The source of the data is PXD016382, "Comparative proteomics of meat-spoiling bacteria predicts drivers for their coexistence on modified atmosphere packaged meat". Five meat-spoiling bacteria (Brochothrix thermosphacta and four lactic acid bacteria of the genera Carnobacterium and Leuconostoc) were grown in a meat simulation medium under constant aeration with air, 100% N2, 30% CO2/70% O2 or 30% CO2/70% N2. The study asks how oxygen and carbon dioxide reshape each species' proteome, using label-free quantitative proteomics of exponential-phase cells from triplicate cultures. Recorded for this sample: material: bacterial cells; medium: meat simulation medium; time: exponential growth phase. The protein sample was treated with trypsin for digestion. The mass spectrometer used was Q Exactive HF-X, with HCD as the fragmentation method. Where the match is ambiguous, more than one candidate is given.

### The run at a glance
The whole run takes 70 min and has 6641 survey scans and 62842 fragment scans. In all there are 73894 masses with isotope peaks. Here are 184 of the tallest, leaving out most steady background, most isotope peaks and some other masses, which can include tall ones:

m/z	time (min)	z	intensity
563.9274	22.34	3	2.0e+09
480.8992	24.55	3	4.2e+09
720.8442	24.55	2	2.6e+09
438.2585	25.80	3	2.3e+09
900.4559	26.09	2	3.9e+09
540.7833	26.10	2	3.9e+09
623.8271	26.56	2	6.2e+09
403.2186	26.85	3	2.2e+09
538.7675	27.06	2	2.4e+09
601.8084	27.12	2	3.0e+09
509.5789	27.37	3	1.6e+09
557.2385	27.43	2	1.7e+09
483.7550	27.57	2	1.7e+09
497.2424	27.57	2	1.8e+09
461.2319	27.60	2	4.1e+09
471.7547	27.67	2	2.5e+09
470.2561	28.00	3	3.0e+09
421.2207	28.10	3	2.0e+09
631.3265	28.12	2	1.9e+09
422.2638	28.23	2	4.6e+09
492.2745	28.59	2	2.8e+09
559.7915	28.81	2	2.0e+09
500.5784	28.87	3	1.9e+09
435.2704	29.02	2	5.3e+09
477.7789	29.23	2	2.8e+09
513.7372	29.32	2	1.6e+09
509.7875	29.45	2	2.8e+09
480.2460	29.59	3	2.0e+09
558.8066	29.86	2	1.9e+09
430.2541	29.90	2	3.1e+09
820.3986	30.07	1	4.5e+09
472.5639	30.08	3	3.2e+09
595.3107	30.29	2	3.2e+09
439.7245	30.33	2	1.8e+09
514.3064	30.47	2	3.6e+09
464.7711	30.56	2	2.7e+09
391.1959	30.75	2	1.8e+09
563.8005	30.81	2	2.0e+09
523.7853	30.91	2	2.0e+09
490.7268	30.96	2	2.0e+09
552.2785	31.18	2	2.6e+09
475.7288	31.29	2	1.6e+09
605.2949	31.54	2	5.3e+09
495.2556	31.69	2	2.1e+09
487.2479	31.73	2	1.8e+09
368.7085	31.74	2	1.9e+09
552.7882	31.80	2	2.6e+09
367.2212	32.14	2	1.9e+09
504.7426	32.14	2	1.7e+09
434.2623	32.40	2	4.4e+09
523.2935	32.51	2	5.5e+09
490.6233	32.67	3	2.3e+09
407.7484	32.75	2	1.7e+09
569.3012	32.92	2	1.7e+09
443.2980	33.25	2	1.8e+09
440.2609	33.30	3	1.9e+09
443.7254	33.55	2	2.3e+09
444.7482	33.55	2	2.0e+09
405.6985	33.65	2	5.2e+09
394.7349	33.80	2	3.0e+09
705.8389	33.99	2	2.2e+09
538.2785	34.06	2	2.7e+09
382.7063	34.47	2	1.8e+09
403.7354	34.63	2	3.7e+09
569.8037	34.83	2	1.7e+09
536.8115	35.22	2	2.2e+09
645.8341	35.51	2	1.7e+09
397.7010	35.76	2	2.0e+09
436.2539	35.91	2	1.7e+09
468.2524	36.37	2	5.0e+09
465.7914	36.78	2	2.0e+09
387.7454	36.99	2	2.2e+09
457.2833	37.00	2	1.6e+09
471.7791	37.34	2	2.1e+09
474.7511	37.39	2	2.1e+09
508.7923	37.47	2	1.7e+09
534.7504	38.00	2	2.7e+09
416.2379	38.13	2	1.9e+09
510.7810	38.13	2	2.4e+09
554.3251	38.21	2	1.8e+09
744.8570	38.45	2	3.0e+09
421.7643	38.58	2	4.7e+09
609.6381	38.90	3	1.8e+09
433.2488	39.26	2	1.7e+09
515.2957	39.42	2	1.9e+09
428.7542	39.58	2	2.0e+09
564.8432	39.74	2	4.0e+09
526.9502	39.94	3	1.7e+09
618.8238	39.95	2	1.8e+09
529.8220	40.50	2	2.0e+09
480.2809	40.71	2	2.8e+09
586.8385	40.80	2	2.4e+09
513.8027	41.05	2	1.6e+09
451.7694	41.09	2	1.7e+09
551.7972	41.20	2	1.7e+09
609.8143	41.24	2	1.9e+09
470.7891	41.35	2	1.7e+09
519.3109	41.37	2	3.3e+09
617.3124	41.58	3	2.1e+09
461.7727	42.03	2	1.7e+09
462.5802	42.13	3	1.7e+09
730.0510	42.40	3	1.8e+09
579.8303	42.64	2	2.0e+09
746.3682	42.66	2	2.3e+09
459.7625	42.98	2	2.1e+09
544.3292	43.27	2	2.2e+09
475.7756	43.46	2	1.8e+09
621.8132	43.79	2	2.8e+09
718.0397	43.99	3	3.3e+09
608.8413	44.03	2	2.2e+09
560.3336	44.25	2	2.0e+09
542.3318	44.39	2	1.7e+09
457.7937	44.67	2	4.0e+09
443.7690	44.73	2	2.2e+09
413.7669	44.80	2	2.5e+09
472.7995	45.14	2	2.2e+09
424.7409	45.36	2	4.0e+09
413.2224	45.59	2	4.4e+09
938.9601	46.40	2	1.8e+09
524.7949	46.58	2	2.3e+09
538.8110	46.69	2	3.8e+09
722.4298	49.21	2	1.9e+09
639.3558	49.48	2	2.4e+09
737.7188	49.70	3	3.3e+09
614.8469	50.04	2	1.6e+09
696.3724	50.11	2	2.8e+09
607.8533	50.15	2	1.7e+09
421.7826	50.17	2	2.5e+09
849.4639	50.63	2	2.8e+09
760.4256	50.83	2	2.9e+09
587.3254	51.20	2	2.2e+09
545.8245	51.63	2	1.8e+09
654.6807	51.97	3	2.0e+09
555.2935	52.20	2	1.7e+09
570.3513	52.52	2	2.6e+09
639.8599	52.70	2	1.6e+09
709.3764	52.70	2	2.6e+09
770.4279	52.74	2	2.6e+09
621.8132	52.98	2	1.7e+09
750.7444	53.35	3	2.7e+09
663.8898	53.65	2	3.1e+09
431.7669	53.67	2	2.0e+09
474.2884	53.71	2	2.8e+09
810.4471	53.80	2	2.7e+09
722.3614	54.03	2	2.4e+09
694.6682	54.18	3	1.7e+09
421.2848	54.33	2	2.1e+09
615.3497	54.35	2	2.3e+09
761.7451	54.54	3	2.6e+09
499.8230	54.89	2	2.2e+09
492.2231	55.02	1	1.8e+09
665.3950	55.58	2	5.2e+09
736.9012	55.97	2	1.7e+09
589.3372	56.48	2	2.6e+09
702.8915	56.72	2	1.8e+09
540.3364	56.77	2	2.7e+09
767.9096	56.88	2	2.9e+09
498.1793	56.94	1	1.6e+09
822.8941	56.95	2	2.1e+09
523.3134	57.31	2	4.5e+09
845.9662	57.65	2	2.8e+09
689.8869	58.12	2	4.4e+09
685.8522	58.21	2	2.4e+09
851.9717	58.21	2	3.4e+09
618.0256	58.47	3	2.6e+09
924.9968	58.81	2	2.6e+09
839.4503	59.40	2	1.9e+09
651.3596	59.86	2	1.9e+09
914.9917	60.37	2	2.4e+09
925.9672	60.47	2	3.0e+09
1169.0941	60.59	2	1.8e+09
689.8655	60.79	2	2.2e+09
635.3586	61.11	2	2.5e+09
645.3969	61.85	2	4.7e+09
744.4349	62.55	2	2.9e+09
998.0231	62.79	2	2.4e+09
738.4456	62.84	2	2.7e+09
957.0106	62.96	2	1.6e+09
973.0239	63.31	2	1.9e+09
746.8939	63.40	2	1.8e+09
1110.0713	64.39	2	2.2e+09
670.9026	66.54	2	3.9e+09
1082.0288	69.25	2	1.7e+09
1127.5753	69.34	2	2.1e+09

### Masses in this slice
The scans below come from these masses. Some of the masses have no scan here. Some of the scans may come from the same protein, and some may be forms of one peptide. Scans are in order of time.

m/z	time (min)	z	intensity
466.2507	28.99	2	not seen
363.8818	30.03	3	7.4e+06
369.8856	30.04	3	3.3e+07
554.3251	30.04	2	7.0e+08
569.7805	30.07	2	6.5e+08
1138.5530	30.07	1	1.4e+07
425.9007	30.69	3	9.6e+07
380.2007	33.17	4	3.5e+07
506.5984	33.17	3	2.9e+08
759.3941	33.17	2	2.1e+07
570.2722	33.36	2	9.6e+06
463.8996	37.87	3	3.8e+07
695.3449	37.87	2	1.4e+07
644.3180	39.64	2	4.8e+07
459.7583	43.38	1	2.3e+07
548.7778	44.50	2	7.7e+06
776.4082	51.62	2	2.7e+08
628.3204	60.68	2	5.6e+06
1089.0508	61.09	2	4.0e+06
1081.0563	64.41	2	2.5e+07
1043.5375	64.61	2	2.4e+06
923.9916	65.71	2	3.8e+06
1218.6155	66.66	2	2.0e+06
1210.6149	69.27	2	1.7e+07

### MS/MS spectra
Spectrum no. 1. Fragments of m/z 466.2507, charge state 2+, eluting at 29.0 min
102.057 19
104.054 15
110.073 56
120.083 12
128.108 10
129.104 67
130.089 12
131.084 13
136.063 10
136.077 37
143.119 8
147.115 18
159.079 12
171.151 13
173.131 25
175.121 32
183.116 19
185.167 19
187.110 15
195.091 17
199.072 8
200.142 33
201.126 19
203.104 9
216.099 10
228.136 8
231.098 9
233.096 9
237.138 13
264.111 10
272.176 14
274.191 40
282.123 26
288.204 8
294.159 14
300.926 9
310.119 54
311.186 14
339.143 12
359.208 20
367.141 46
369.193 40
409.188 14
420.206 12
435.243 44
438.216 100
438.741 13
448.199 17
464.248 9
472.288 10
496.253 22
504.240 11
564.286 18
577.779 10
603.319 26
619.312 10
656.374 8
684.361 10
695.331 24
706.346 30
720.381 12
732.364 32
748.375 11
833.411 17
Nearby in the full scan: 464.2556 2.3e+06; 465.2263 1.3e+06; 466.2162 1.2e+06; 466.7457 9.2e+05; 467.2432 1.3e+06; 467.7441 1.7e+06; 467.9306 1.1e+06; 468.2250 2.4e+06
Candidate sequences:
1. VTQVDDVR (fairly high)
Protein: FAD-dependent oxidoreductase (RAK27_10280, A0AAW9K4C9)
Fragment ions:
* 175.121 = y_1
* 274.191 = y_2
* 603.319 = y_5
* 201.126 = b_2
* 183.116 = b_2-H2O
* 173.131 = a_2

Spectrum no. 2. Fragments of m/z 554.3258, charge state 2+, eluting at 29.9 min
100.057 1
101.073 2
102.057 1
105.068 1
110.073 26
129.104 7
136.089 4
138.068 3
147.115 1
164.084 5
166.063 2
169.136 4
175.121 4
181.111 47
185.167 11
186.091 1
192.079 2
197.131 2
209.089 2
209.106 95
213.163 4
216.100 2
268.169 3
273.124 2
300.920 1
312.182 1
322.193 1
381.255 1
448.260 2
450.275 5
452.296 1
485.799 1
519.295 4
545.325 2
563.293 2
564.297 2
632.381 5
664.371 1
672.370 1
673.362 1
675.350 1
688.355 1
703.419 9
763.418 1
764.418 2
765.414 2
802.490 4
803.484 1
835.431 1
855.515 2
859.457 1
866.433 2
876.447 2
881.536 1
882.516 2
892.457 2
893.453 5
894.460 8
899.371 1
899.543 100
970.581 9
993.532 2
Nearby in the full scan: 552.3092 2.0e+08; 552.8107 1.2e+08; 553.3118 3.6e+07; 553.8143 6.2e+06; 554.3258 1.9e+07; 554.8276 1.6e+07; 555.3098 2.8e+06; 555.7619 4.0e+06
Candidate sequences:
1. HAPVALATTAR (high)
Protein: FAD-dependent oxidoreductase (RAK27_10280, A0AAW9K4C9)
Fragment ions:
* 175.121 = y_1
* 448.260 = y_4
* 519.295 = y_5
* 632.381 = y_6
* 703.419 = y_7
* 802.490 = y_8
* 899.543 = y_9
* 450.275 = y_9++
* 970.581 = y_10
* 485.799 = y_10++
* 209.106 = b_2
* 881.536 = y_9-H2O
* 882.516 = y_9-NH3
* 181.111 = a_2
* 169.136 = int. PV-CO
* 197.131 = int. PV
* 268.169 = int. APV
* 381.255 = int. PVAL
* 452.296 = int. PVALA
* 110.073 = immonium H

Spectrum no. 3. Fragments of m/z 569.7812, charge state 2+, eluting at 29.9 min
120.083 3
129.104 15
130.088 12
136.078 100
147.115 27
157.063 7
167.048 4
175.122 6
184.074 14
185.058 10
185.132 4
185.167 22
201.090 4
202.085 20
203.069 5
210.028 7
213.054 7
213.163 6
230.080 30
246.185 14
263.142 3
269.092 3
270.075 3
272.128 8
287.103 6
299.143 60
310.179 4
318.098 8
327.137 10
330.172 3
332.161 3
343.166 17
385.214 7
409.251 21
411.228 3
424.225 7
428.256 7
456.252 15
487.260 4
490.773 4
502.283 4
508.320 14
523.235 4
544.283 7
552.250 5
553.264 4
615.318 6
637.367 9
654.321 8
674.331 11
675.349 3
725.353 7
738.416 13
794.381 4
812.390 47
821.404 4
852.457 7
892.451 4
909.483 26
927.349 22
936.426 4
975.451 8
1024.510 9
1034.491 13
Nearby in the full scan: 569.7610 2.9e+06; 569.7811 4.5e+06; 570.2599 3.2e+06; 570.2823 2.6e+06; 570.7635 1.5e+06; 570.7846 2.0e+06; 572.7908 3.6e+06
Candidate sequences:
1. NDGNTEVYVK (high)
Protein: FAD-dependent oxidoreductase (RAK27_10280, A0AAW9K4C9)
Fragment ions:
* 147.115 = y_1
* 246.185 = y_2
* 409.251 = y_3
* 508.320 = y_4
* 637.367 = y_5
* 738.416 = y_6
* 852.457 = y_7
* 909.483 = y_8
* 1024.510 = y_9
* 230.080 = b_2
* 287.103 = b_3
* 129.104 = y_1-H2O
* 130.088 = y_1-NH3
* 310.179 = y_5-H2O++
* 892.451 = y_8-NH3
* 213.054 = b_2-NH3
* 269.092 = b_3-H2O
* 270.075 = b_3-NH3
* 202.085 = a_2
* 263.142 = int. VY
* 330.172 = int. TEV
* 136.078 = immonium Y
Probably mixed in: SDDFGDNVNR [z=2] - y_1 175.122, b_2 203.069, b_3 318.098, y_4 502.283, y_6 674.331, y_7 821.404, y_8 936.426

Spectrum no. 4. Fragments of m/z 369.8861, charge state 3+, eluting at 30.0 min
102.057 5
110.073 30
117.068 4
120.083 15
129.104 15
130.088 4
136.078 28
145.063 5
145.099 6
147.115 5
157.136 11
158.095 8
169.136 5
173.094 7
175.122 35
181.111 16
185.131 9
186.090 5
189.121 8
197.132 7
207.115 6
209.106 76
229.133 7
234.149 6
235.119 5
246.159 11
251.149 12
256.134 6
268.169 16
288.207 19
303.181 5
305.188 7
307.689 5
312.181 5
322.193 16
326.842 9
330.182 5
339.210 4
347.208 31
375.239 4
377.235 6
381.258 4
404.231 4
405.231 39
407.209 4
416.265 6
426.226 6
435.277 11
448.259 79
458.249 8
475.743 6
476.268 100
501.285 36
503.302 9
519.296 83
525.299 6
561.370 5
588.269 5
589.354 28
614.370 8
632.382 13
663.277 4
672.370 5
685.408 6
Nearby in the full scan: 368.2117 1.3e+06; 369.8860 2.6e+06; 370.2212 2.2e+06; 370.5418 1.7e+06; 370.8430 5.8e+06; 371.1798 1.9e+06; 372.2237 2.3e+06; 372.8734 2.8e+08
Same neutral mass as scan 2, in a different charge state and at about the same time. Shared peaks include scan 2's b_2, y_1, y_4, y_5 and y_6.
Candidate sequences:
1. HAPVALATTAR (high)
Protein: FAD-dependent oxidoreductase (RAK27_10280, A0AAW9K4C9)
Fragment ions:
* 175.122 = y_1
* 246.159 = y_2
* 347.208 = y_3
* 448.259 = y_4
* 519.296 = y_5
* 632.382 = y_6
* 268.169 = y_8+++
* 209.106 = b_2
* 405.231 = b_4
* 476.268 = b_5
* 589.354 = b_6
* 158.095 = y_1-NH3
* 229.133 = y_2-NH3
* 330.182 = y_3-NH3
* 501.285 = y_5-H2O
* 251.149 = y_5-H2O++
* 614.370 = y_6-H2O
* 307.689 = y_6-H2O++
* 685.408 = y_7-H2O
* 181.111 = a_2
* 377.235 = a_4
* 145.099 = int. AT-CO
* 157.136 = int. AL-CO
* 169.136 = int. PV-CO
* 173.094 = int. AT
* 185.131 = int. AL
* 197.132 = int. PV
* 339.210 = int. APVA
* 381.258 = int. PVAL
* 110.073 = immonium H

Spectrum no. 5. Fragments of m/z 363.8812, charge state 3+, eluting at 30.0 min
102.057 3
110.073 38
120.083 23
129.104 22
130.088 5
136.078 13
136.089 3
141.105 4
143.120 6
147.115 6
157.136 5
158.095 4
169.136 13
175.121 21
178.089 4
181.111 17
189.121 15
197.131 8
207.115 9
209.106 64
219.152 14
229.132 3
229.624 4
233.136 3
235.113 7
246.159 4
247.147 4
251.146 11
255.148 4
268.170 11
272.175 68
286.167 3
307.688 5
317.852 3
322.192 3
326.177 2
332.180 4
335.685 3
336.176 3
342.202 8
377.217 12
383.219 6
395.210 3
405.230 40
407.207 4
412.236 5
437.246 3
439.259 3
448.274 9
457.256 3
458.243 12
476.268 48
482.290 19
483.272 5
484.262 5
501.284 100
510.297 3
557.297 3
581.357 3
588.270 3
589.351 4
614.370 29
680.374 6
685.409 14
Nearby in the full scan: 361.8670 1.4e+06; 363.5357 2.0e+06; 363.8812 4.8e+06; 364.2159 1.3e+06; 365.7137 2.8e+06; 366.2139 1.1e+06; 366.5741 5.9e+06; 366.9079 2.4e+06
Candidate sequences:
1. HAPVALATT(-18.01)AR (low)
2. HAPVALAT(-18.01)TAR (low)
The doubt is over which residue is modified.
Protein: FAD-dependent oxidoreductase (RAK27_10280, A0AAW9K4C9)
Fragment ions, assuming the first:
* 175.121 = y_1
* 246.159 = y_2
* 501.284 = y_5
* 251.146 = y_5++
* 614.370 = y_6
* 307.688 = y_6++
* 685.409 = y_7
* 209.106 = b_2
* 405.230 = b_4
* 476.268 = b_5
* 589.351 = b_6
* 158.095 = y_1-NH3
* 229.132 = y_2-NH3
* 412.236 = y_4-H2O
* 207.115 = y_4-NH3++
* 483.272 = y_5-H2O
* 484.262 = y_5-NH3
* 181.111 = a_2
* 448.274 = a_5
* 169.136 = int. PV-CO
* 197.131 = int. PV
* 268.170 = int. APV
* 110.073 = immonium H

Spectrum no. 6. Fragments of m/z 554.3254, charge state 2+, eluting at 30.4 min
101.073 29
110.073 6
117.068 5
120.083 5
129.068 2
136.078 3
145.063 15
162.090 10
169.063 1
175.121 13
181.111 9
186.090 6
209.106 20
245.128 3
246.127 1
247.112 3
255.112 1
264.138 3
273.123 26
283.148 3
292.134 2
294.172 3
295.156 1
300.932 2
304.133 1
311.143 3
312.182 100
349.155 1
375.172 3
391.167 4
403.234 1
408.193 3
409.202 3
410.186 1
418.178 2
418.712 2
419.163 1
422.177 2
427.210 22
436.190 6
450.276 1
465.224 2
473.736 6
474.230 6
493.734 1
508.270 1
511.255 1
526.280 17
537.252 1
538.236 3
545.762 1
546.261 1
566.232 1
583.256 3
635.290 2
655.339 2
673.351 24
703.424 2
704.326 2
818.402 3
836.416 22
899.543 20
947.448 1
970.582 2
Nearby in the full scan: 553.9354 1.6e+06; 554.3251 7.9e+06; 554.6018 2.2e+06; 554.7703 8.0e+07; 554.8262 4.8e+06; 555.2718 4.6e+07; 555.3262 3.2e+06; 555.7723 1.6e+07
The same precursor as scan 2 and at about the same time. The peaks in common include scan 2's b_2, y_1, y_7, y_9, y_9++ and y_10.
Candidate sequences:
1. HAPVALATTAR (fairly high)
Protein: FAD-dependent oxidoreductase (RAK27_10280, A0AAW9K4C9)
Fragment ions:
* 175.121 = y_1
* 703.424 = y_7
* 899.543 = y_9
* 450.276 = y_9++
* 970.582 = y_10
* 209.106 = b_2
* 181.111 = a_2
* 110.073 = immonium H

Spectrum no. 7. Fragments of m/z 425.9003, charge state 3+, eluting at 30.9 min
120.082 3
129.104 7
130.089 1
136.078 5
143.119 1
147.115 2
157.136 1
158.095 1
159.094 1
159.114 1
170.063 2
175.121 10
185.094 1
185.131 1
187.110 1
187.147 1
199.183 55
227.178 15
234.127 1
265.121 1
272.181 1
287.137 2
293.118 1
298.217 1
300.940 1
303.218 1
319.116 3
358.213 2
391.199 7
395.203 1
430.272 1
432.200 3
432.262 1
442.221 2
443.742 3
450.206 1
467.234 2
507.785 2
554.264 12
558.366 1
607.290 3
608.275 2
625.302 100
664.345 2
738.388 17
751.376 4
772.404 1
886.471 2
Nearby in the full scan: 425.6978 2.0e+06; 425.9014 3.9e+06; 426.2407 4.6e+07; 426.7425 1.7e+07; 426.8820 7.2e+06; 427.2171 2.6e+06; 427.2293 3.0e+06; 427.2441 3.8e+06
Candidate sequences:
1. NFKPEDIEKR (fairly high)
Protein: FAD-dependent oxidoreductase (RAK27_10280, A0AAW9K4C9)
Fragment ions:
* 175.121 = y_1
* 303.218 = y_2
* 432.262 = y_3
* 886.471 = y_7
* 443.742 = y_7++
* 507.785 = y_8++
* 158.095 = y_1-NH3
* 772.404 = y_6-NH3
* 234.127 = a_2
* 120.082 = immonium F
Probably mixed in: IIASYER [z=2] - b_2 227.178, b_3 298.217, y_3 467.234, y_4 554.264, y_5 625.302, y_6 738.388

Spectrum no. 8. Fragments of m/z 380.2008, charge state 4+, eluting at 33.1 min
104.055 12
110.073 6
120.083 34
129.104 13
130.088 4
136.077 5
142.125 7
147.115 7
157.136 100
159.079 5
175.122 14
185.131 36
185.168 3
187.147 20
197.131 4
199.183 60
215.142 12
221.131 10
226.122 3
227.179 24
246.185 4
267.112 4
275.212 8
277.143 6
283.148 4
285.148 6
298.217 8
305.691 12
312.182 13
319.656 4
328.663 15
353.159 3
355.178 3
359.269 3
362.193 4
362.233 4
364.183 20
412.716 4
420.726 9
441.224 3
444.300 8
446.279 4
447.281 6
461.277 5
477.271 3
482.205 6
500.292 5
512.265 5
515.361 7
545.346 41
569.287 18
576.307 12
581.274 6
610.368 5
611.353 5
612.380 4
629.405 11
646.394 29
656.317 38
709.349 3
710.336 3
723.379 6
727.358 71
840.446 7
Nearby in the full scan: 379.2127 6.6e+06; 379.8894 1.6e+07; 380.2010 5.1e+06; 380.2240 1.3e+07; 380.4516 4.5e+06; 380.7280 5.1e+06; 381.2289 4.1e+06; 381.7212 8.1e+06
Candidate sequences:
1. SQHEVLTFDADKK (fairly high)
Protein: FAD-dependent oxidoreductase (RAK27_10280, A0AAW9K4C9)
Fragment ions:
* 147.115 = y_1
* 275.212 = y_2
* 461.277 = y_4
* 576.307 = y_5
* 723.379 = y_6
* 362.193 = y_6++
* 412.716 = y_7++
* 353.159 = b_3
* 482.205 = b_4
* 581.274 = b_5
* 129.104 = y_1-H2O
* 130.088 = y_1-NH3
* 110.073 = immonium H
* 120.083 = immonium F
Probably mixed in: AIIIASGAEHR [z=3] - y_1 175.122, b_2 185.131, b_3 298.217, y_2 312.182, y_3 441.224, y_4 512.265, y_5 569.287, y_6 656.317, y_7 727.358, y_8 840.446

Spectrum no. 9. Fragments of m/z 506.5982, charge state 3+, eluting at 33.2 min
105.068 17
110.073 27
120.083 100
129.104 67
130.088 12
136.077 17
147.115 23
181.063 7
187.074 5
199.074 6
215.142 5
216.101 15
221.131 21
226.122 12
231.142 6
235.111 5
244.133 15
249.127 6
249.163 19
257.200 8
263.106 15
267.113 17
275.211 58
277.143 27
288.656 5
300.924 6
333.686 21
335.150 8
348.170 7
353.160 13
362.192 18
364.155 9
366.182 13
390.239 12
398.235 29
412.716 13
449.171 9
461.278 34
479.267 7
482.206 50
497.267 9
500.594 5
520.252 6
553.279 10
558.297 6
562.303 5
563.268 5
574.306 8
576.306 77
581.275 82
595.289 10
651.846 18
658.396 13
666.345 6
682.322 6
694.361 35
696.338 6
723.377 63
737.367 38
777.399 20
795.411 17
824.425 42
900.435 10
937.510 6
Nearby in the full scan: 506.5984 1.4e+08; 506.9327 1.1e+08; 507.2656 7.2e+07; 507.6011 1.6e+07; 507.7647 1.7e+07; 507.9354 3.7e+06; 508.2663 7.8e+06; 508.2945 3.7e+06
The same neutral mass as scan 8, at another charge and at about the same time. Shared peaks include that scan's b_5, y_1, y_2, y_4, y_5, y_6, y_6++ and y_7++.
Candidate sequences:
1. SQHEVLTFDADKK (high)
Protein: FAD-dependent oxidoreductase (RAK27_10280, A0AAW9K4C9)
Fragment ions:
* 147.115 = y_1
* 275.211 = y_2
* 390.239 = y_3
* 461.278 = y_4
* 231.142 = y_4++
* 576.306 = y_5
* 288.656 = y_5++
* 723.377 = y_6
* 362.192 = y_6++
* 824.425 = y_7
* 412.716 = y_7++
* 937.510 = y_8
* 651.846 = y_11++
* 216.101 = b_2
* 353.160 = b_3
* 482.206 = b_4
* 581.275 = b_5
* 694.361 = b_6
* 795.411 = b_7
* 129.104 = y_1-H2O
* 130.088 = y_1-NH3
* 257.200 = y_2-H2O
* 558.297 = y_5-H2O
* 574.306 = y_10-H2O++
* 199.074 = b_2-NH3
* 335.150 = b_3-H2O
* 563.268 = b_5-H2O
* 777.399 = b_7-H2O
* 520.252 = b_9-H2O++
* 553.279 = a_5
* 500.594 = precursor-H2O+++
* 187.074 = int. DA
* 215.142 = int. LT
* 221.131 = int. TF-CO
* 235.111 = int. FD-CO
* 244.133 = int. DK
* 249.127 = int. TF
* 263.106 = int. FD
* 267.113 = int. HE
* 348.170 = int. HEV-H2O
* 364.155 = int. TFD
* 366.182 = int. HEV
* 449.171 = int. FDAD
* 479.267 = int. HEVL
* 110.073 = immonium H
* 120.083 = immonium F

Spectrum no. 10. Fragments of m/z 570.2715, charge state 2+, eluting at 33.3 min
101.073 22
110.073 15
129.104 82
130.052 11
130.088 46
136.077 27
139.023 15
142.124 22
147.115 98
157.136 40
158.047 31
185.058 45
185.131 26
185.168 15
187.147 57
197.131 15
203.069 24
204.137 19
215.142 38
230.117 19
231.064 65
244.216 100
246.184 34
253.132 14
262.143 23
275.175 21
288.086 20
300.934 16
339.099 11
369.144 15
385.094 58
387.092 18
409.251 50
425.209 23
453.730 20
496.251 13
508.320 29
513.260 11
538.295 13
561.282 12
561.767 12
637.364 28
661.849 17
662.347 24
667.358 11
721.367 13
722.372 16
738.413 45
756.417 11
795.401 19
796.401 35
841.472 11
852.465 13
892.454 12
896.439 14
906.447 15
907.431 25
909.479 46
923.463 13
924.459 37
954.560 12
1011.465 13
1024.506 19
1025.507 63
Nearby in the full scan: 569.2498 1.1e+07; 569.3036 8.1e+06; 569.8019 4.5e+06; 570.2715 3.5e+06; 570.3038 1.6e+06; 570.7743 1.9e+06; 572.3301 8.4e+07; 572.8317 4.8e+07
Against scan 3, the neutral mass is about 0.98 Da heavier. Recurring here: that scan's y_2, y_3, y_4, y_5, y_6, y_7, y_8 and y_9. Shifted by that mass: that scan's b_2 to 231.064, b_3 to 288.086.
Candidate sequences:
1. N(+0.98)DGNTEVYVK (fairly high)
Protein: FAD-dependent oxidoreductase (RAK27_10280, A0AAW9K4C9)
Fragment ions:
* 147.115 = y_1
* 246.184 = y_2
* 409.251 = y_3
* 508.320 = y_4
* 637.364 = y_5
* 738.413 = y_6
* 852.465 = y_7
* 909.479 = y_8
* 1024.506 = y_9
* 231.064 = b_2
* 288.086 = b_3
* 129.104 = y_1-H2O
* 130.088 = y_1-NH3
* 892.454 = y_8-NH3
* 203.069 = a_2
* 136.077 = immonium Y

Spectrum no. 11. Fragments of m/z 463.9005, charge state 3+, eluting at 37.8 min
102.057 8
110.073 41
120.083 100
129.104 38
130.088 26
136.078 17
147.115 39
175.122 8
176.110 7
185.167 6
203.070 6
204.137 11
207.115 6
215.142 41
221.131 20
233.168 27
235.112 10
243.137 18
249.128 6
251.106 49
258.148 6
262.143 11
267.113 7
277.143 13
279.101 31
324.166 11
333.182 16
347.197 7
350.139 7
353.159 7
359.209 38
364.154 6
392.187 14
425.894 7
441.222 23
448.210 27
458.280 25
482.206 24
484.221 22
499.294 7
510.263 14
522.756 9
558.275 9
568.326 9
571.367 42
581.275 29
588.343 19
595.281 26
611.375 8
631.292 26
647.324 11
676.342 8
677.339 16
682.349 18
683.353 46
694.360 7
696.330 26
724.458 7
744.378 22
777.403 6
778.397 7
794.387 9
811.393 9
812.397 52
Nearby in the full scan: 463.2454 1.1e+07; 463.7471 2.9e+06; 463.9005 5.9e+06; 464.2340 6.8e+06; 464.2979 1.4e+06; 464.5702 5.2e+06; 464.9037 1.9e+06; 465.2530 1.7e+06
Against scan 9, the neutral mass is about 128.09 Da lighter. Shared peaks include scan 9's b_3, b_4, b_5, b_6 and y_1. Moved by the same mass: that scan's y_3 to 262.143 (y_2 here), y_4 to 333.182 (y_3 here), y_5 to 448.210 (y_4 here), y_6 to 595.281 (y_5 here), y_7 to 696.330 (y_6 here).
Candidate sequences:
1. SQHEVLTFDADK (high)
Protein: FAD-dependent oxidoreductase (RAK27_10280, A0AAW9K4C9)
Fragment ions:
* 147.115 = y_1
* 262.143 = y_2
* 333.182 = y_3
* 448.210 = y_4
* 595.281 = y_5
* 696.330 = y_6
* 353.159 = b_3
* 482.206 = b_4
* 581.275 = b_5
* 694.360 = b_6
* 129.104 = y_1-H2O
* 130.088 = y_1-NH3
* 510.263 = y_9-H2O++
* 677.339 = b_6-NH3
* 777.403 = b_7-H2O
* 364.154 = int. TFD
* 102.057 = immonium E
* 110.073 = immonium H
* 120.083 = immonium F

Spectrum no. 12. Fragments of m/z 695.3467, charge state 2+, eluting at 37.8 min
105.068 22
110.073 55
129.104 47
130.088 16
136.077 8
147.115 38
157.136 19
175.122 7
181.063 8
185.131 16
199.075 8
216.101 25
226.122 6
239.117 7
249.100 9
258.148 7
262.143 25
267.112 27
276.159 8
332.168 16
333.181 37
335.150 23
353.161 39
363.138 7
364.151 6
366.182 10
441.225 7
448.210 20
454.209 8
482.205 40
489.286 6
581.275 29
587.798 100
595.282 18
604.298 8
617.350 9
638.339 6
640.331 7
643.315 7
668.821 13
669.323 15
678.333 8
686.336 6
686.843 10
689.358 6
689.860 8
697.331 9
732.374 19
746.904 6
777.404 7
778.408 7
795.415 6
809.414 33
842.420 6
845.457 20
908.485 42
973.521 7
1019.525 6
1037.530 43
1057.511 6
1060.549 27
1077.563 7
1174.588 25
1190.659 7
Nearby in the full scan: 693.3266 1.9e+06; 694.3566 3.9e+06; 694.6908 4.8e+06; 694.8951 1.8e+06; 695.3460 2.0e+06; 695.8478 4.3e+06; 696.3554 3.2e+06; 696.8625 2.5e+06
Same neutral mass as scan 11, at another charge and at about the same time. Recurring here: scan 11's b_3, b_4, b_5, y_1, y_2, y_3, y_4 and y_5.
Candidate sequences:
1. SQHEVLTFDADK (high)
Protein: FAD-dependent oxidoreductase (RAK27_10280, A0AAW9K4C9)
Fragment ions:
* 147.115 = y_1
* 262.143 = y_2
* 333.181 = y_3
* 448.210 = y_4
* 595.282 = y_5
* 809.414 = y_7
* 908.485 = y_8
* 1037.530 = y_9
* 1174.588 = y_10
* 587.798 = y_10++
* 216.101 = b_2
* 353.161 = b_3
* 482.205 = b_4
* 581.275 = b_5
* 795.415 = b_7
* 1057.511 = b_9
* 129.104 = y_1-H2O
* 130.088 = y_1-NH3
* 1019.525 = y_9-H2O
* 643.315 = y_11-NH3++
* 199.075 = b_2-NH3
* 335.150 = b_3-H2O
* 777.404 = b_7-H2O
* 454.209 = a_4
* 686.336 = precursor-H2O++
* 239.117 = int. HE-CO
* 249.100 = int. HE-H2O
* 267.112 = int. HE
* 366.182 = int. HEV
* 110.073 = immonium H

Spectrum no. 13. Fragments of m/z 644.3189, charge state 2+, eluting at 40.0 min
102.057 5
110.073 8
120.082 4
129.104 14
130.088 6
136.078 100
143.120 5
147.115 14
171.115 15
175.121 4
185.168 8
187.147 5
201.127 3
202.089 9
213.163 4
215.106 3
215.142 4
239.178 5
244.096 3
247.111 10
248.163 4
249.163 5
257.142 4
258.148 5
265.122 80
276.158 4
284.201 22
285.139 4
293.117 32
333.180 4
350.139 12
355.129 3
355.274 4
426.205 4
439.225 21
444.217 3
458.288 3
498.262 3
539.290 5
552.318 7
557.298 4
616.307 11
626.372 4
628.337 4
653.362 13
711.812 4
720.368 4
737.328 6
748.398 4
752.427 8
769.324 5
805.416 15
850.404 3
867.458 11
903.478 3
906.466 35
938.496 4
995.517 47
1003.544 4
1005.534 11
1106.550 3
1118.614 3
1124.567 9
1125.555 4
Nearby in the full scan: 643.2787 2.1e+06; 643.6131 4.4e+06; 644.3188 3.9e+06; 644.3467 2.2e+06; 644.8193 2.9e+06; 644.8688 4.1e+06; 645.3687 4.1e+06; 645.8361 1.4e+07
Candidate sequences:
1. YEGADVTIYEK (high)
Protein: FAD-dependent oxidoreductase (RAK27_10280, A0AAW9K4C9)
Fragment ions:
* 147.115 = y_1
* 276.158 = y_2
* 439.225 = y_3
* 653.362 = y_5
* 752.427 = y_6
* 867.458 = y_7
* 938.496 = y_8
* 995.517 = y_9
* 498.262 = y_9++
* 1124.567 = y_10
* 293.117 = b_2
* 350.139 = b_3
* 129.104 = y_1-H2O
* 130.088 = y_1-NH3
* 258.148 = y_2-H2O
* 1106.550 = y_10-H2O
* 265.122 = a_2
* 187.147 = int. TI-CO
* 201.127 = int. VT
* 215.106 = int. DV
* 215.142 = int. TI
* 244.096 = int. GAD
* 102.057 = immonium E
* 136.078 = immonium Y
Probably mixed in: VALVTGGTSGIGEK [z=2] - b_2 171.115, b_3 284.201, y_3 333.180, y_8 748.398, y_9 805.416, y_10 906.466, y_11 1005.534, y_12 1118.614

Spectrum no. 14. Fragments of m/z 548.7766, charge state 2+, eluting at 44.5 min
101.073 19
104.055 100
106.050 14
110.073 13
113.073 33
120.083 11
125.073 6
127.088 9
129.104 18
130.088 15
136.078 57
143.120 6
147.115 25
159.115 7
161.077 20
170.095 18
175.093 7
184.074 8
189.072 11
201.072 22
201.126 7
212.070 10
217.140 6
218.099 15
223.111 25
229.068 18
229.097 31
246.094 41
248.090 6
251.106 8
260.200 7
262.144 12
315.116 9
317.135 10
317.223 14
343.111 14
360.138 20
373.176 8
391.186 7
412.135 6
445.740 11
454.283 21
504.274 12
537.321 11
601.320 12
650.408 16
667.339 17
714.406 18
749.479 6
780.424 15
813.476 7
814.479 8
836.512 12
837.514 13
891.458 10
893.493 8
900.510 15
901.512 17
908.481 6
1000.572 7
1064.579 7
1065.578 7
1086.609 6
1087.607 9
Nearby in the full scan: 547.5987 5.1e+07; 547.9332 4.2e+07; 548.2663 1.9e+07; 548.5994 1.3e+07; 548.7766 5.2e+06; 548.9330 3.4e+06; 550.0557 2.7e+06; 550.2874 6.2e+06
Candidate sequences:
1. GMQLYLEDK (high)
Protein: FAD-dependent oxidoreductase (RAK27_10280, A0AAW9K4C9)
Fragment ions:
* 147.115 = y_1
* 262.144 = y_2
* 391.186 = y_3
* 504.274 = y_4
* 667.339 = y_5
* 780.424 = y_6
* 908.481 = y_7
* 189.072 = b_2
* 317.135 = b_3
* 129.104 = y_1-H2O
* 130.088 = y_1-NH3
* 373.176 = y_3-H2O
* 891.458 = y_7-NH3
* 445.740 = y_7-H2O++
* 161.077 = a_2
* 101.073 = immonium Q
* 104.055 = immonium M
* 136.078 = immonium Y

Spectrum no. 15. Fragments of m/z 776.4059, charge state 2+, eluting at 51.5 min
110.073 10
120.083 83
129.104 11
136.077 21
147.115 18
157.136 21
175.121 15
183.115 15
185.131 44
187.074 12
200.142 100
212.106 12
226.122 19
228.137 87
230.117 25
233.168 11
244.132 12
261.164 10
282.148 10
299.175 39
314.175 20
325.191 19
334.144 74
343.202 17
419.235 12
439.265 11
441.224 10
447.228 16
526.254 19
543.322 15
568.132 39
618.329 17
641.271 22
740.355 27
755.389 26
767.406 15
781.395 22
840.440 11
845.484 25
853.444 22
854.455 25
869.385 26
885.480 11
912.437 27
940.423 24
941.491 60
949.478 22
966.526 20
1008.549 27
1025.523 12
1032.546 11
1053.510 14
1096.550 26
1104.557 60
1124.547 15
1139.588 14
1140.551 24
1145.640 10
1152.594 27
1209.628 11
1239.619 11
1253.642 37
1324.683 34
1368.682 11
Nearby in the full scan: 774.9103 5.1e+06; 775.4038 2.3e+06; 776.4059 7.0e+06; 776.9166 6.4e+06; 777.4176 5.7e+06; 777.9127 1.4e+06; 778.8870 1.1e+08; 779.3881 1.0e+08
Candidate sequences:
1. NLATGELLVDTYDK (high)
Protein: FAD-dependent oxidoreductase (RAK27_10280, A0AAW9K4C9)
Fragment ions:
* 147.115 = y_1
* 526.254 = y_4
* 740.355 = y_6
* 853.444 = y_7
* 966.526 = y_8
* 1152.594 = y_10
* 1253.642 = y_11
* 1324.683 = y_12
* 228.137 = b_2
* 299.175 = b_3
* 129.104 = y_1-H2O
* 244.132 = y_2-H2O
* 282.148 = b_3-NH3
* 1008.549 = b_10-H2O
* 200.142 = a_2
* 767.406 = precursor-H2O++
* 136.077 = immonium Y
Probably mixed in: QTLLFSATM(+15.99)PDAIK [z=2] - b_2 230.117, b_3 343.202, y_5 543.322, y_9 949.478, y_10 1096.550, y_11 1209.628

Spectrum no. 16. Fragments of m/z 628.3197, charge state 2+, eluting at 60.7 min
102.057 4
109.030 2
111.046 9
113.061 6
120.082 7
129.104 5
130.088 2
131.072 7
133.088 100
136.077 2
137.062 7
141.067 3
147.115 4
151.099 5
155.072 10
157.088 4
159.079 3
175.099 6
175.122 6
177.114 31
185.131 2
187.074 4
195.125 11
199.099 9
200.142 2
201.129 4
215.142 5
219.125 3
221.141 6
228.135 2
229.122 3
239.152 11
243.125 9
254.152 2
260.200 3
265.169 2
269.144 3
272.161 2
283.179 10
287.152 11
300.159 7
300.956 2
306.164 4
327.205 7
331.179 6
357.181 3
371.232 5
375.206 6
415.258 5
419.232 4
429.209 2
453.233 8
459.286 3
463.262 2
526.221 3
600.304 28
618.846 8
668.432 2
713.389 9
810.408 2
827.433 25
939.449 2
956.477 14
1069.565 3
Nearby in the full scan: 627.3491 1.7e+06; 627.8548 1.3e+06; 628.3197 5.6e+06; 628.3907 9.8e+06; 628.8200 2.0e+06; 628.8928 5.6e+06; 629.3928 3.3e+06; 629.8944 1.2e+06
Candidate sequences:
1. ADLENIFFMR (high)
Protein: FAD-dependent oxidoreductase (RAK27_10280, A0AAW9K4C9)
Fragment ions:
* 175.122 = y_1
* 306.164 = y_2
* 453.233 = y_3
* 600.304 = y_4
* 713.389 = y_5
* 827.433 = y_6
* 956.477 = y_7
* 1069.565 = y_8
* 187.074 = b_2
* 300.159 = b_3
* 810.408 = y_6-NH3
* 939.449 = y_7-NH3
* 526.221 = b_5-NH3
* 159.079 = a_2
* 272.161 = a_3
* 357.181 = int. LEN
* 375.206 = int. NIF
* 102.057 = immonium E
* 120.082 = immonium F

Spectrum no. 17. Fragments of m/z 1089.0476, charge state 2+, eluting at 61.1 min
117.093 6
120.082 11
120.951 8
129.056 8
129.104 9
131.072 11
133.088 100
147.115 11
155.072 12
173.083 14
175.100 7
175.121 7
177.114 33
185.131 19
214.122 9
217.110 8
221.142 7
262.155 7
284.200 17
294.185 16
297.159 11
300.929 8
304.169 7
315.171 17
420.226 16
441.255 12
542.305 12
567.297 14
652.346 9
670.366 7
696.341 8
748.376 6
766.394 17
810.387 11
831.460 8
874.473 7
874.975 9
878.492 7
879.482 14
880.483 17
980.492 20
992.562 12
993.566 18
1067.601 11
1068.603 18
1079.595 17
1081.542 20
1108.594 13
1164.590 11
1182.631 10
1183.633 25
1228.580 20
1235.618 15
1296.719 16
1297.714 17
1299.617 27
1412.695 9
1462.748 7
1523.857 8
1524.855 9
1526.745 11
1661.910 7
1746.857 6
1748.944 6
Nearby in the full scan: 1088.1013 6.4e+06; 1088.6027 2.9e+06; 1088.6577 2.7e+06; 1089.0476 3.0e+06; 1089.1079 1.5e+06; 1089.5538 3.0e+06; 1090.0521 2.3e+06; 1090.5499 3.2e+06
Candidate sequences:
1. LAVFGYNLAM(+15.99)TGLNEFSASR (high)
Protein: FAD-dependent oxidoreductase (RAK27_10280, A0AAW9K4C9)
Fragment ions:
* 175.121 = y_1
* 262.155 = y_2
* 420.226 = y_4
* 567.297 = y_5
* 696.341 = y_6
* 810.387 = y_7
* 980.492 = y_9
* 1081.542 = y_10
* 1228.580 = y_11
* 1299.617 = y_12
* 1412.695 = y_13
* 1526.745 = y_14
* 185.131 = b_2
* 284.200 = b_3
* 878.492 = b_8
* 1235.618 = y_12-CH4SO
* 1462.748 = y_14-CH4SO
* 748.376 = b_7-NH3
* 304.169 = int. VFG
* 120.082 = immonium F

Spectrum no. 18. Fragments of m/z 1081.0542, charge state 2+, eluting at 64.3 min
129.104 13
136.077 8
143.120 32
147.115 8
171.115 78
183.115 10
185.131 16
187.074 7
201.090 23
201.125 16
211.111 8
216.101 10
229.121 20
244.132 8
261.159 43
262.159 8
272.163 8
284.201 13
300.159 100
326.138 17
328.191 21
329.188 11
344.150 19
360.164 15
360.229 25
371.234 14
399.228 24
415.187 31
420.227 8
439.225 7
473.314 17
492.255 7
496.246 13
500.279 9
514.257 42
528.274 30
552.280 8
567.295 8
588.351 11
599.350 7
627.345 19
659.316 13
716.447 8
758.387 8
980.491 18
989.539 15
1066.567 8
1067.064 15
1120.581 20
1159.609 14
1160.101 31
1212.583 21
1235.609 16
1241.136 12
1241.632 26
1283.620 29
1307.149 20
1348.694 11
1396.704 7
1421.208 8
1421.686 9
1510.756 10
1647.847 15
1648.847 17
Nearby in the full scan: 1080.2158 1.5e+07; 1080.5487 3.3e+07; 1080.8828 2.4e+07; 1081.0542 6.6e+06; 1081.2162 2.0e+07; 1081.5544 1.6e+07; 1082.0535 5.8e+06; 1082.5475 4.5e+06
Compared with scan 17, this peptide measures about 15.99 Da lighter. Shared peaks include scan 17's b_2, b_3, y_4, y_5 and y_9. Moved by the same mass: scan 17's y_11 to 1212.583, y_12 to 1283.620, y_13 to 1396.704, y_14 to 1510.756.
Candidate sequences:
1. LAVFGYNLAMTGLNEFSASR (fairly high)
Protein: FAD-dependent oxidoreductase (RAK27_10280, A0AAW9K4C9)
Fragment ions:
* 420.227 = y_4
* 567.295 = y_5
* 980.491 = y_9
* 1212.583 = y_11
* 1283.620 = y_12
* 1396.704 = y_13
* 1510.756 = y_14
* 185.131 = b_2
* 284.201 = b_3
* 136.077 = immonium Y

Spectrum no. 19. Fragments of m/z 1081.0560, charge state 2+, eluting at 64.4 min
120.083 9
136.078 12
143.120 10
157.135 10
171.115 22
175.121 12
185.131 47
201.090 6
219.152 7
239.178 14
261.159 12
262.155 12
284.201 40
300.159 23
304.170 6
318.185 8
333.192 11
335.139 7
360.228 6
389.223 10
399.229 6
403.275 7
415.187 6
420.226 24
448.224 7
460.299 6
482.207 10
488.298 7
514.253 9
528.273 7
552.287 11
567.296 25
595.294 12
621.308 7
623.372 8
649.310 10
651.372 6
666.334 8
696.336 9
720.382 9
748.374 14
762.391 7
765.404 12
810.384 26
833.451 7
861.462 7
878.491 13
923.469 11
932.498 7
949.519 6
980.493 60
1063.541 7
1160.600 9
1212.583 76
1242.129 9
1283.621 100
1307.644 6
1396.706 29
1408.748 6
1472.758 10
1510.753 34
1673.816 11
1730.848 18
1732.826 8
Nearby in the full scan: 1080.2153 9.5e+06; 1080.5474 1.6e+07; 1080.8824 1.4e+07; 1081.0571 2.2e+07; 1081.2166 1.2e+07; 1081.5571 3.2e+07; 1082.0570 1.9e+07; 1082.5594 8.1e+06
The same precursor as scan 18 and at about the same time. Recurring here: scan 18's b_3, y_4, y_5, y_9, y_11, y_12, y_13 and y_14.
Candidate sequences:
1. LAVFGYNLAMTGLNEFSASR (high)
Protein: FAD-dependent oxidoreductase (RAK27_10280, A0AAW9K4C9)
Fragment ions:
* 175.121 = y_1
* 262.155 = y_2
* 333.192 = y_3
* 420.226 = y_4
* 567.296 = y_5
* 696.336 = y_6
* 810.384 = y_7
* 923.469 = y_8
* 980.493 = y_9
* 1212.583 = y_11
* 1283.621 = y_12
* 1396.706 = y_13
* 1510.753 = y_14
* 1673.816 = y_15
* 1730.848 = y_16
* 185.131 = b_2
* 284.201 = b_3
* 488.298 = b_5
* 765.404 = b_7
* 878.491 = b_8
* 949.519 = b_9
* 748.374 = b_7-NH3
* 861.462 = b_8-NH3
* 932.498 = b_9-NH3
* 1063.541 = b_10-NH3
* 157.135 = a_2
* 460.299 = a_5
* 143.120 = int. AV-CO
* 171.115 = int. AV
* 304.170 = int. VFG
* 318.185 = int. AVF
* 335.139 = int. GYN
* 448.224 = int. GYNL
* 482.207 = int. FGYN
* 120.083 = immonium F
* 136.078 = immonium Y

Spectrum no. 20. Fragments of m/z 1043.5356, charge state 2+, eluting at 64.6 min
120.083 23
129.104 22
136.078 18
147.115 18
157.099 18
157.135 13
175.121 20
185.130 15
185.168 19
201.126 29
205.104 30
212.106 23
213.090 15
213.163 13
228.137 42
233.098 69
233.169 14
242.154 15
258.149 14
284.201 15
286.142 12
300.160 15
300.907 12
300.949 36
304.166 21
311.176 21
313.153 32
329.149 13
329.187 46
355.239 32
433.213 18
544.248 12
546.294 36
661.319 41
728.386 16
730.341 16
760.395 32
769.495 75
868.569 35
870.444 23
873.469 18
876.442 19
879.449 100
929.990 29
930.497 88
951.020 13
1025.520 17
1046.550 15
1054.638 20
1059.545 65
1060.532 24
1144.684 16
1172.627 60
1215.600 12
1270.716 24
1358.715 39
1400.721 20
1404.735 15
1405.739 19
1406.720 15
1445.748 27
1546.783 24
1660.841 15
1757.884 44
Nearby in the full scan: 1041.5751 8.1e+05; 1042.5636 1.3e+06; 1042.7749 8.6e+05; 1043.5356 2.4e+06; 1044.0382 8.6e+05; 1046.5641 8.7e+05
Candidate sequences:
1. AGVTPNTSWLEGLVDLEER (high)
Protein: FAD-dependent oxidoreductase (RAK27_10280, A0AAW9K4C9)
Fragment ions:
* 175.121 = y_1
* 304.166 = y_2
* 433.213 = y_3
* 546.294 = y_4
* 661.319 = y_5
* 760.395 = y_6
* 873.469 = y_7
* 930.497 = y_8
* 1059.545 = y_9
* 1172.627 = y_10
* 1358.715 = y_11
* 1445.748 = y_12
* 1546.783 = y_13
* 1660.841 = y_14
* 1757.884 = y_15
* 879.449 = y_15++
* 228.137 = b_3
* 329.187 = b_4
* 870.444 = y_15-H2O++
* 311.176 = b_4-H2O
* 129.104 = int. GV-CO
* 157.099 = int. GV
* 185.168 = int. LV-CO
* 201.126 = int. VT
* 212.106 = int. PN
* 213.163 = int. LV
* 258.149 = int. GVT
* 300.160 = int. LEG
* 313.153 = int. TPN

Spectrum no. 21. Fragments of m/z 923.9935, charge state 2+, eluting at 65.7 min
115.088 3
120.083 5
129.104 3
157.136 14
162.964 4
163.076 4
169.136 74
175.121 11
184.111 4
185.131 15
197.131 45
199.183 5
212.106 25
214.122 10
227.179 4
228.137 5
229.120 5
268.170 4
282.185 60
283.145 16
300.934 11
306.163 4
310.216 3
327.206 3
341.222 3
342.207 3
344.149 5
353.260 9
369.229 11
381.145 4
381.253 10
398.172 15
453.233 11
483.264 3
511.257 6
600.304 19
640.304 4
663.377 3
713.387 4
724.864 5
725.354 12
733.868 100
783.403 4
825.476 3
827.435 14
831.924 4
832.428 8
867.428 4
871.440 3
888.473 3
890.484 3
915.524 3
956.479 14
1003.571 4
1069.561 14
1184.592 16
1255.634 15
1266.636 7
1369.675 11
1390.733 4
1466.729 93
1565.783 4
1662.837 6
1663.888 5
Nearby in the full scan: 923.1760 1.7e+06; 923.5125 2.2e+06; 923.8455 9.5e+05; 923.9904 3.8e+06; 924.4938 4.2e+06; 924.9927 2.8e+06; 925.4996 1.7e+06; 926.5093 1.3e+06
Compared with scan 16, the neutral mass is about 591.35 Da heavier. The peaks in common include scan 16's y_1, y_2, y_3, y_4, y_5, y_6, y_7 and y_8.
Candidate sequences:
1. ALPVPNADLENIFFMR (high)
Protein: FAD-dependent oxidoreductase (RAK27_10280, A0AAW9K4C9)
Fragment ions:
* 175.121 = y_1
* 306.163 = y_2
* 453.233 = y_3
* 600.304 = y_4
* 713.387 = y_5
* 827.435 = y_6
* 956.479 = y_7
* 1069.561 = y_8
* 1184.592 = y_9
* 1255.634 = y_10
* 1369.675 = y_11
* 1466.729 = y_12
* 733.868 = y_12++
* 783.403 = y_13++
* 831.924 = y_14++
* 888.473 = y_15++
* 185.131 = b_2
* 282.185 = b_3
* 381.253 = b_4
* 724.864 = y_12-H2O++
* 725.354 = y_12-NH3++
* 157.136 = a_2
* 353.260 = a_4
* 169.136 = int. PV-CO
* 184.111 = int. PN-CO
* 197.131 = int. PV
* 212.106 = int. PN
* 228.137 = int. NI
* 229.120 = int. DL
* 283.145 = int. PNA
* 310.216 = int. LPV
* 398.172 = int. PNAD
* 511.257 = int. PNADL
* 640.304 = int. PNADLE
* 120.083 = immonium F
* 832.428 = y_14++ M+1

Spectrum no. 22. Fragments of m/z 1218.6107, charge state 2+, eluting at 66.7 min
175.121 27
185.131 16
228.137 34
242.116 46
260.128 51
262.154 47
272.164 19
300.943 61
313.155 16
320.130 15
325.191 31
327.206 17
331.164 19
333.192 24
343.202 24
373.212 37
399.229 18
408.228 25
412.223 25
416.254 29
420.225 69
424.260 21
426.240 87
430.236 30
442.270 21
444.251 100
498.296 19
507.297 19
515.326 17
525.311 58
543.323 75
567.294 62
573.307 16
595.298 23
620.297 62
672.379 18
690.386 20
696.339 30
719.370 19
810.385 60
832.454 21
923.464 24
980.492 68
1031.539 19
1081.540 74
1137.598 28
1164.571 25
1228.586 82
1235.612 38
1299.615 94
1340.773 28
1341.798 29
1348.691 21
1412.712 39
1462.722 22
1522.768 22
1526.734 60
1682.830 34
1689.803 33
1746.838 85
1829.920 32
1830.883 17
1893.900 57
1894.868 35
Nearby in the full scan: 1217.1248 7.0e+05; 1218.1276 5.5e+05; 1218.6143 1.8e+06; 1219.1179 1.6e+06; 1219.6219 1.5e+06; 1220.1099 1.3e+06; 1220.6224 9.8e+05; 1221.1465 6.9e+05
Against scan 17, this peptide measures about 259.13 Da heavier. Shared peaks include scan 17's y_6, y_7, y_9, y_10, y_11, y_12, y_13 and y_14. Moved by the same mass: that scan's b_2 to 444.251 (b_5 here), b_3 to 543.323 (b_6 here), b_8 to 1137.598 (b_11 here).
Candidate sequences:
1. TSALAVFGYNLAM(+15.99)TGLNEFSASR (high)
Protein: FAD-dependent oxidoreductase (RAK27_10280, A0AAW9K4C9)
Fragment ions:
* 175.121 = y_1
* 262.154 = y_2
* 333.192 = y_3
* 420.225 = y_4
* 567.294 = y_5
* 696.339 = y_6
* 810.385 = y_7
* 923.464 = y_8
* 980.492 = y_9
* 1081.540 = y_10
* 1228.586 = y_11
* 1299.615 = y_12
* 1412.712 = y_13
* 1526.734 = y_14
* 1689.803 = y_15
* 1746.838 = y_16
* 1893.900 = y_17
* 260.128 = b_3
* 373.212 = b_4
* 444.251 = b_5
* 543.323 = b_6
* 690.386 = b_7
* 1137.598 = b_11
* 1164.571 = y_11-CH4SO
* 1235.612 = y_12-CH4SO
* 1682.830 = y_16-CH4SO
* 242.116 = b_3-H2O
* 426.240 = b_5-H2O
* 525.311 = b_6-H2O
* 672.379 = b_7-H2O
* 416.254 = a_5
* 515.326 = a_6
* 185.131 = int. AL
* 228.137 = int. NL
* 272.164 = int. SAL
* 320.130 = int. AM(+15.99)T
* 343.202 = int. SALA

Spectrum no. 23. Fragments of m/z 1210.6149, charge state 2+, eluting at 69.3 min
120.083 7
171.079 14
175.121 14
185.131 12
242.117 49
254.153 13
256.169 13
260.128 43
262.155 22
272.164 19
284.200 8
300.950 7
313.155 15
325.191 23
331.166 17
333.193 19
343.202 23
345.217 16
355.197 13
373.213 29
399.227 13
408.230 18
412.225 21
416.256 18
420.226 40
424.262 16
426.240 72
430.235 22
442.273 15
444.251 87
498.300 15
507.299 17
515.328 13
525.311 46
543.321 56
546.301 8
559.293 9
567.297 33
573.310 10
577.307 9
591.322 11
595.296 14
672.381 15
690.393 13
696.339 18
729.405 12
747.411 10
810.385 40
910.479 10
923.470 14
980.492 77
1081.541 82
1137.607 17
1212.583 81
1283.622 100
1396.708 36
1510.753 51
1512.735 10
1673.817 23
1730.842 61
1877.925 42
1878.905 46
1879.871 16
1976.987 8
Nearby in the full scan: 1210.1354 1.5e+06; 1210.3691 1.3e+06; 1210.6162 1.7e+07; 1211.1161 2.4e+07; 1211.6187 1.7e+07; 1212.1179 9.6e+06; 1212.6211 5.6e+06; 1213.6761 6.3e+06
Relative to scan 22, this peptide measures about 15.99 Da lighter. Recurring here: scan 22's y_3, y_4, y_5, y_6, y_7, y_8, y_9 and y_10. Shifted by that mass: that scan's y_11 to 1212.583, y_12 to 1283.622, y_13 to 1396.708, y_14 to 1510.753, y_15 to 1673.817.
Candidate sequences:
1. TSALAVFGYNLAMTGLNEFSASR (high)
Protein: FAD-dependent oxidoreductase (RAK27_10280, A0AAW9K4C9)
Fragment ions:
* 175.121 = y_1
* 262.155 = y_2
* 333.193 = y_3
* 420.226 = y_4
* 567.297 = y_5
* 696.339 = y_6
* 810.385 = y_7
* 923.470 = y_8
* 980.492 = y_9
* 1081.541 = y_10
* 1212.583 = y_11
* 1283.622 = y_12
* 1396.708 = y_13
* 1510.753 = y_14
* 1673.817 = y_15
* 1730.842 = y_16
* 1877.925 = y_17
* 1976.987 = y_18
* 260.128 = b_3
* 373.213 = b_4
* 444.251 = b_5
* 543.321 = b_6
* 690.393 = b_7
* 747.411 = b_8
* 910.479 = b_9
* 1137.607 = b_11
* 171.079 = b_2-H2O
* 242.117 = b_3-H2O
* 426.240 = b_5-H2O
* 525.311 = b_6-H2O
* 672.381 = b_7-H2O
* 729.405 = b_8-H2O
* 345.217 = a_4
* 416.256 = a_5
* 515.328 = a_6
* 185.131 = int. AL
* 254.153 = int. SAL-H2O
* 256.169 = int. ALA
* 272.164 = int. SAL
* 284.200 = int. LAV
* 343.202 = int. SALA
* 120.083 = immonium F

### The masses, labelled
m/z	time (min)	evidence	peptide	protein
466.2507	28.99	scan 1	VTQVDDVR	FAD-dependent oxidoreductase (A0AAW9K4C9)
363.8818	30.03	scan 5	HAPVALATT(-18.01)AR (site uncertain)	FAD-dependent oxidoreductase (A0AAW9K4C9)
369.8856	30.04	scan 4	HAPVALATTAR	FAD-dependent oxidoreductase (A0AAW9K4C9)
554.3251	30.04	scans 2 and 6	HAPVALATTAR	FAD-dependent oxidoreductase (A0AAW9K4C9)
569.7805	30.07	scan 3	NDGNTEVYVK	FAD-dependent oxidoreductase (A0AAW9K4C9)
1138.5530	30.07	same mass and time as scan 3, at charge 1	NDGNTEVYVK	FAD-dependent oxidoreductase (A0AAW9K4C9)
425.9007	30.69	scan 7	NFKPEDIEKR	FAD-dependent oxidoreductase (A0AAW9K4C9)
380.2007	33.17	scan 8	SQHEVLTFDADKK	FAD-dependent oxidoreductase (A0AAW9K4C9)
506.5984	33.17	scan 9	SQHEVLTFDADKK	FAD-dependent oxidoreductase (A0AAW9K4C9)
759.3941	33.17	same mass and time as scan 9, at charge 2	SQHEVLTFDADKK	FAD-dependent oxidoreductase (A0AAW9K4C9)
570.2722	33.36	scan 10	N(+0.98)DGNTEVYVK	FAD-dependent oxidoreductase (A0AAW9K4C9)
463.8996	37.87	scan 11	SQHEVLTFDADK	FAD-dependent oxidoreductase (A0AAW9K4C9)
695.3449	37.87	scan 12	SQHEVLTFDADK	FAD-dependent oxidoreductase (A0AAW9K4C9)
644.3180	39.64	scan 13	YEGADVTIYEK	FAD-dependent oxidoreductase (A0AAW9K4C9)
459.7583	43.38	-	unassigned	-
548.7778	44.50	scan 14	GMQLYLEDK	FAD-dependent oxidoreductase (A0AAW9K4C9)
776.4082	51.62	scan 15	NLATGELLVDTYDK	FAD-dependent oxidoreductase (A0AAW9K4C9)
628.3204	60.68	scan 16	ADLENIFFMR	FAD-dependent oxidoreductase (A0AAW9K4C9)
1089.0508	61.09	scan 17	LAVFGYNLAM(+15.99)TGLNEFSASR	FAD-dependent oxidoreductase (A0AAW9K4C9)
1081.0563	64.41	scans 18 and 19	LAVFGYNLAMTGLNEFSASR	FAD-dependent oxidoreductase (A0AAW9K4C9)
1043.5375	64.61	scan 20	AGVTPNTSWLEGLVDLEER	FAD-dependent oxidoreductase (A0AAW9K4C9)
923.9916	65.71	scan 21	ALPVPNADLENIFFMR	FAD-dependent oxidoreductase (A0AAW9K4C9)
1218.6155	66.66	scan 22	TSALAVFGYNLAM(+15.99)TGLNEFSASR	FAD-dependent oxidoreductase (A0AAW9K4C9)
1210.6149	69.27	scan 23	TSALAVFGYNLAMTGLNEFSASR	FAD-dependent oxidoreductase (A0AAW9K4C9)

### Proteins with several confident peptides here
- Scans 1, 2, 3, 4, 5, 6, 7, 8, 9, 10, 11, 12, 13, 14, 15, 16, 17, 18, 19, 20, 21, 22 and 23: 14 peptides of FAD-dependent oxidoreductase (RAK27_10280, A0AAW9K4C9). These scans cover residues 23-33, 43-69, 75-87, 93-106, 117-132, 242-260, 293-303, 328-350 and 371-380 of its 452 residues.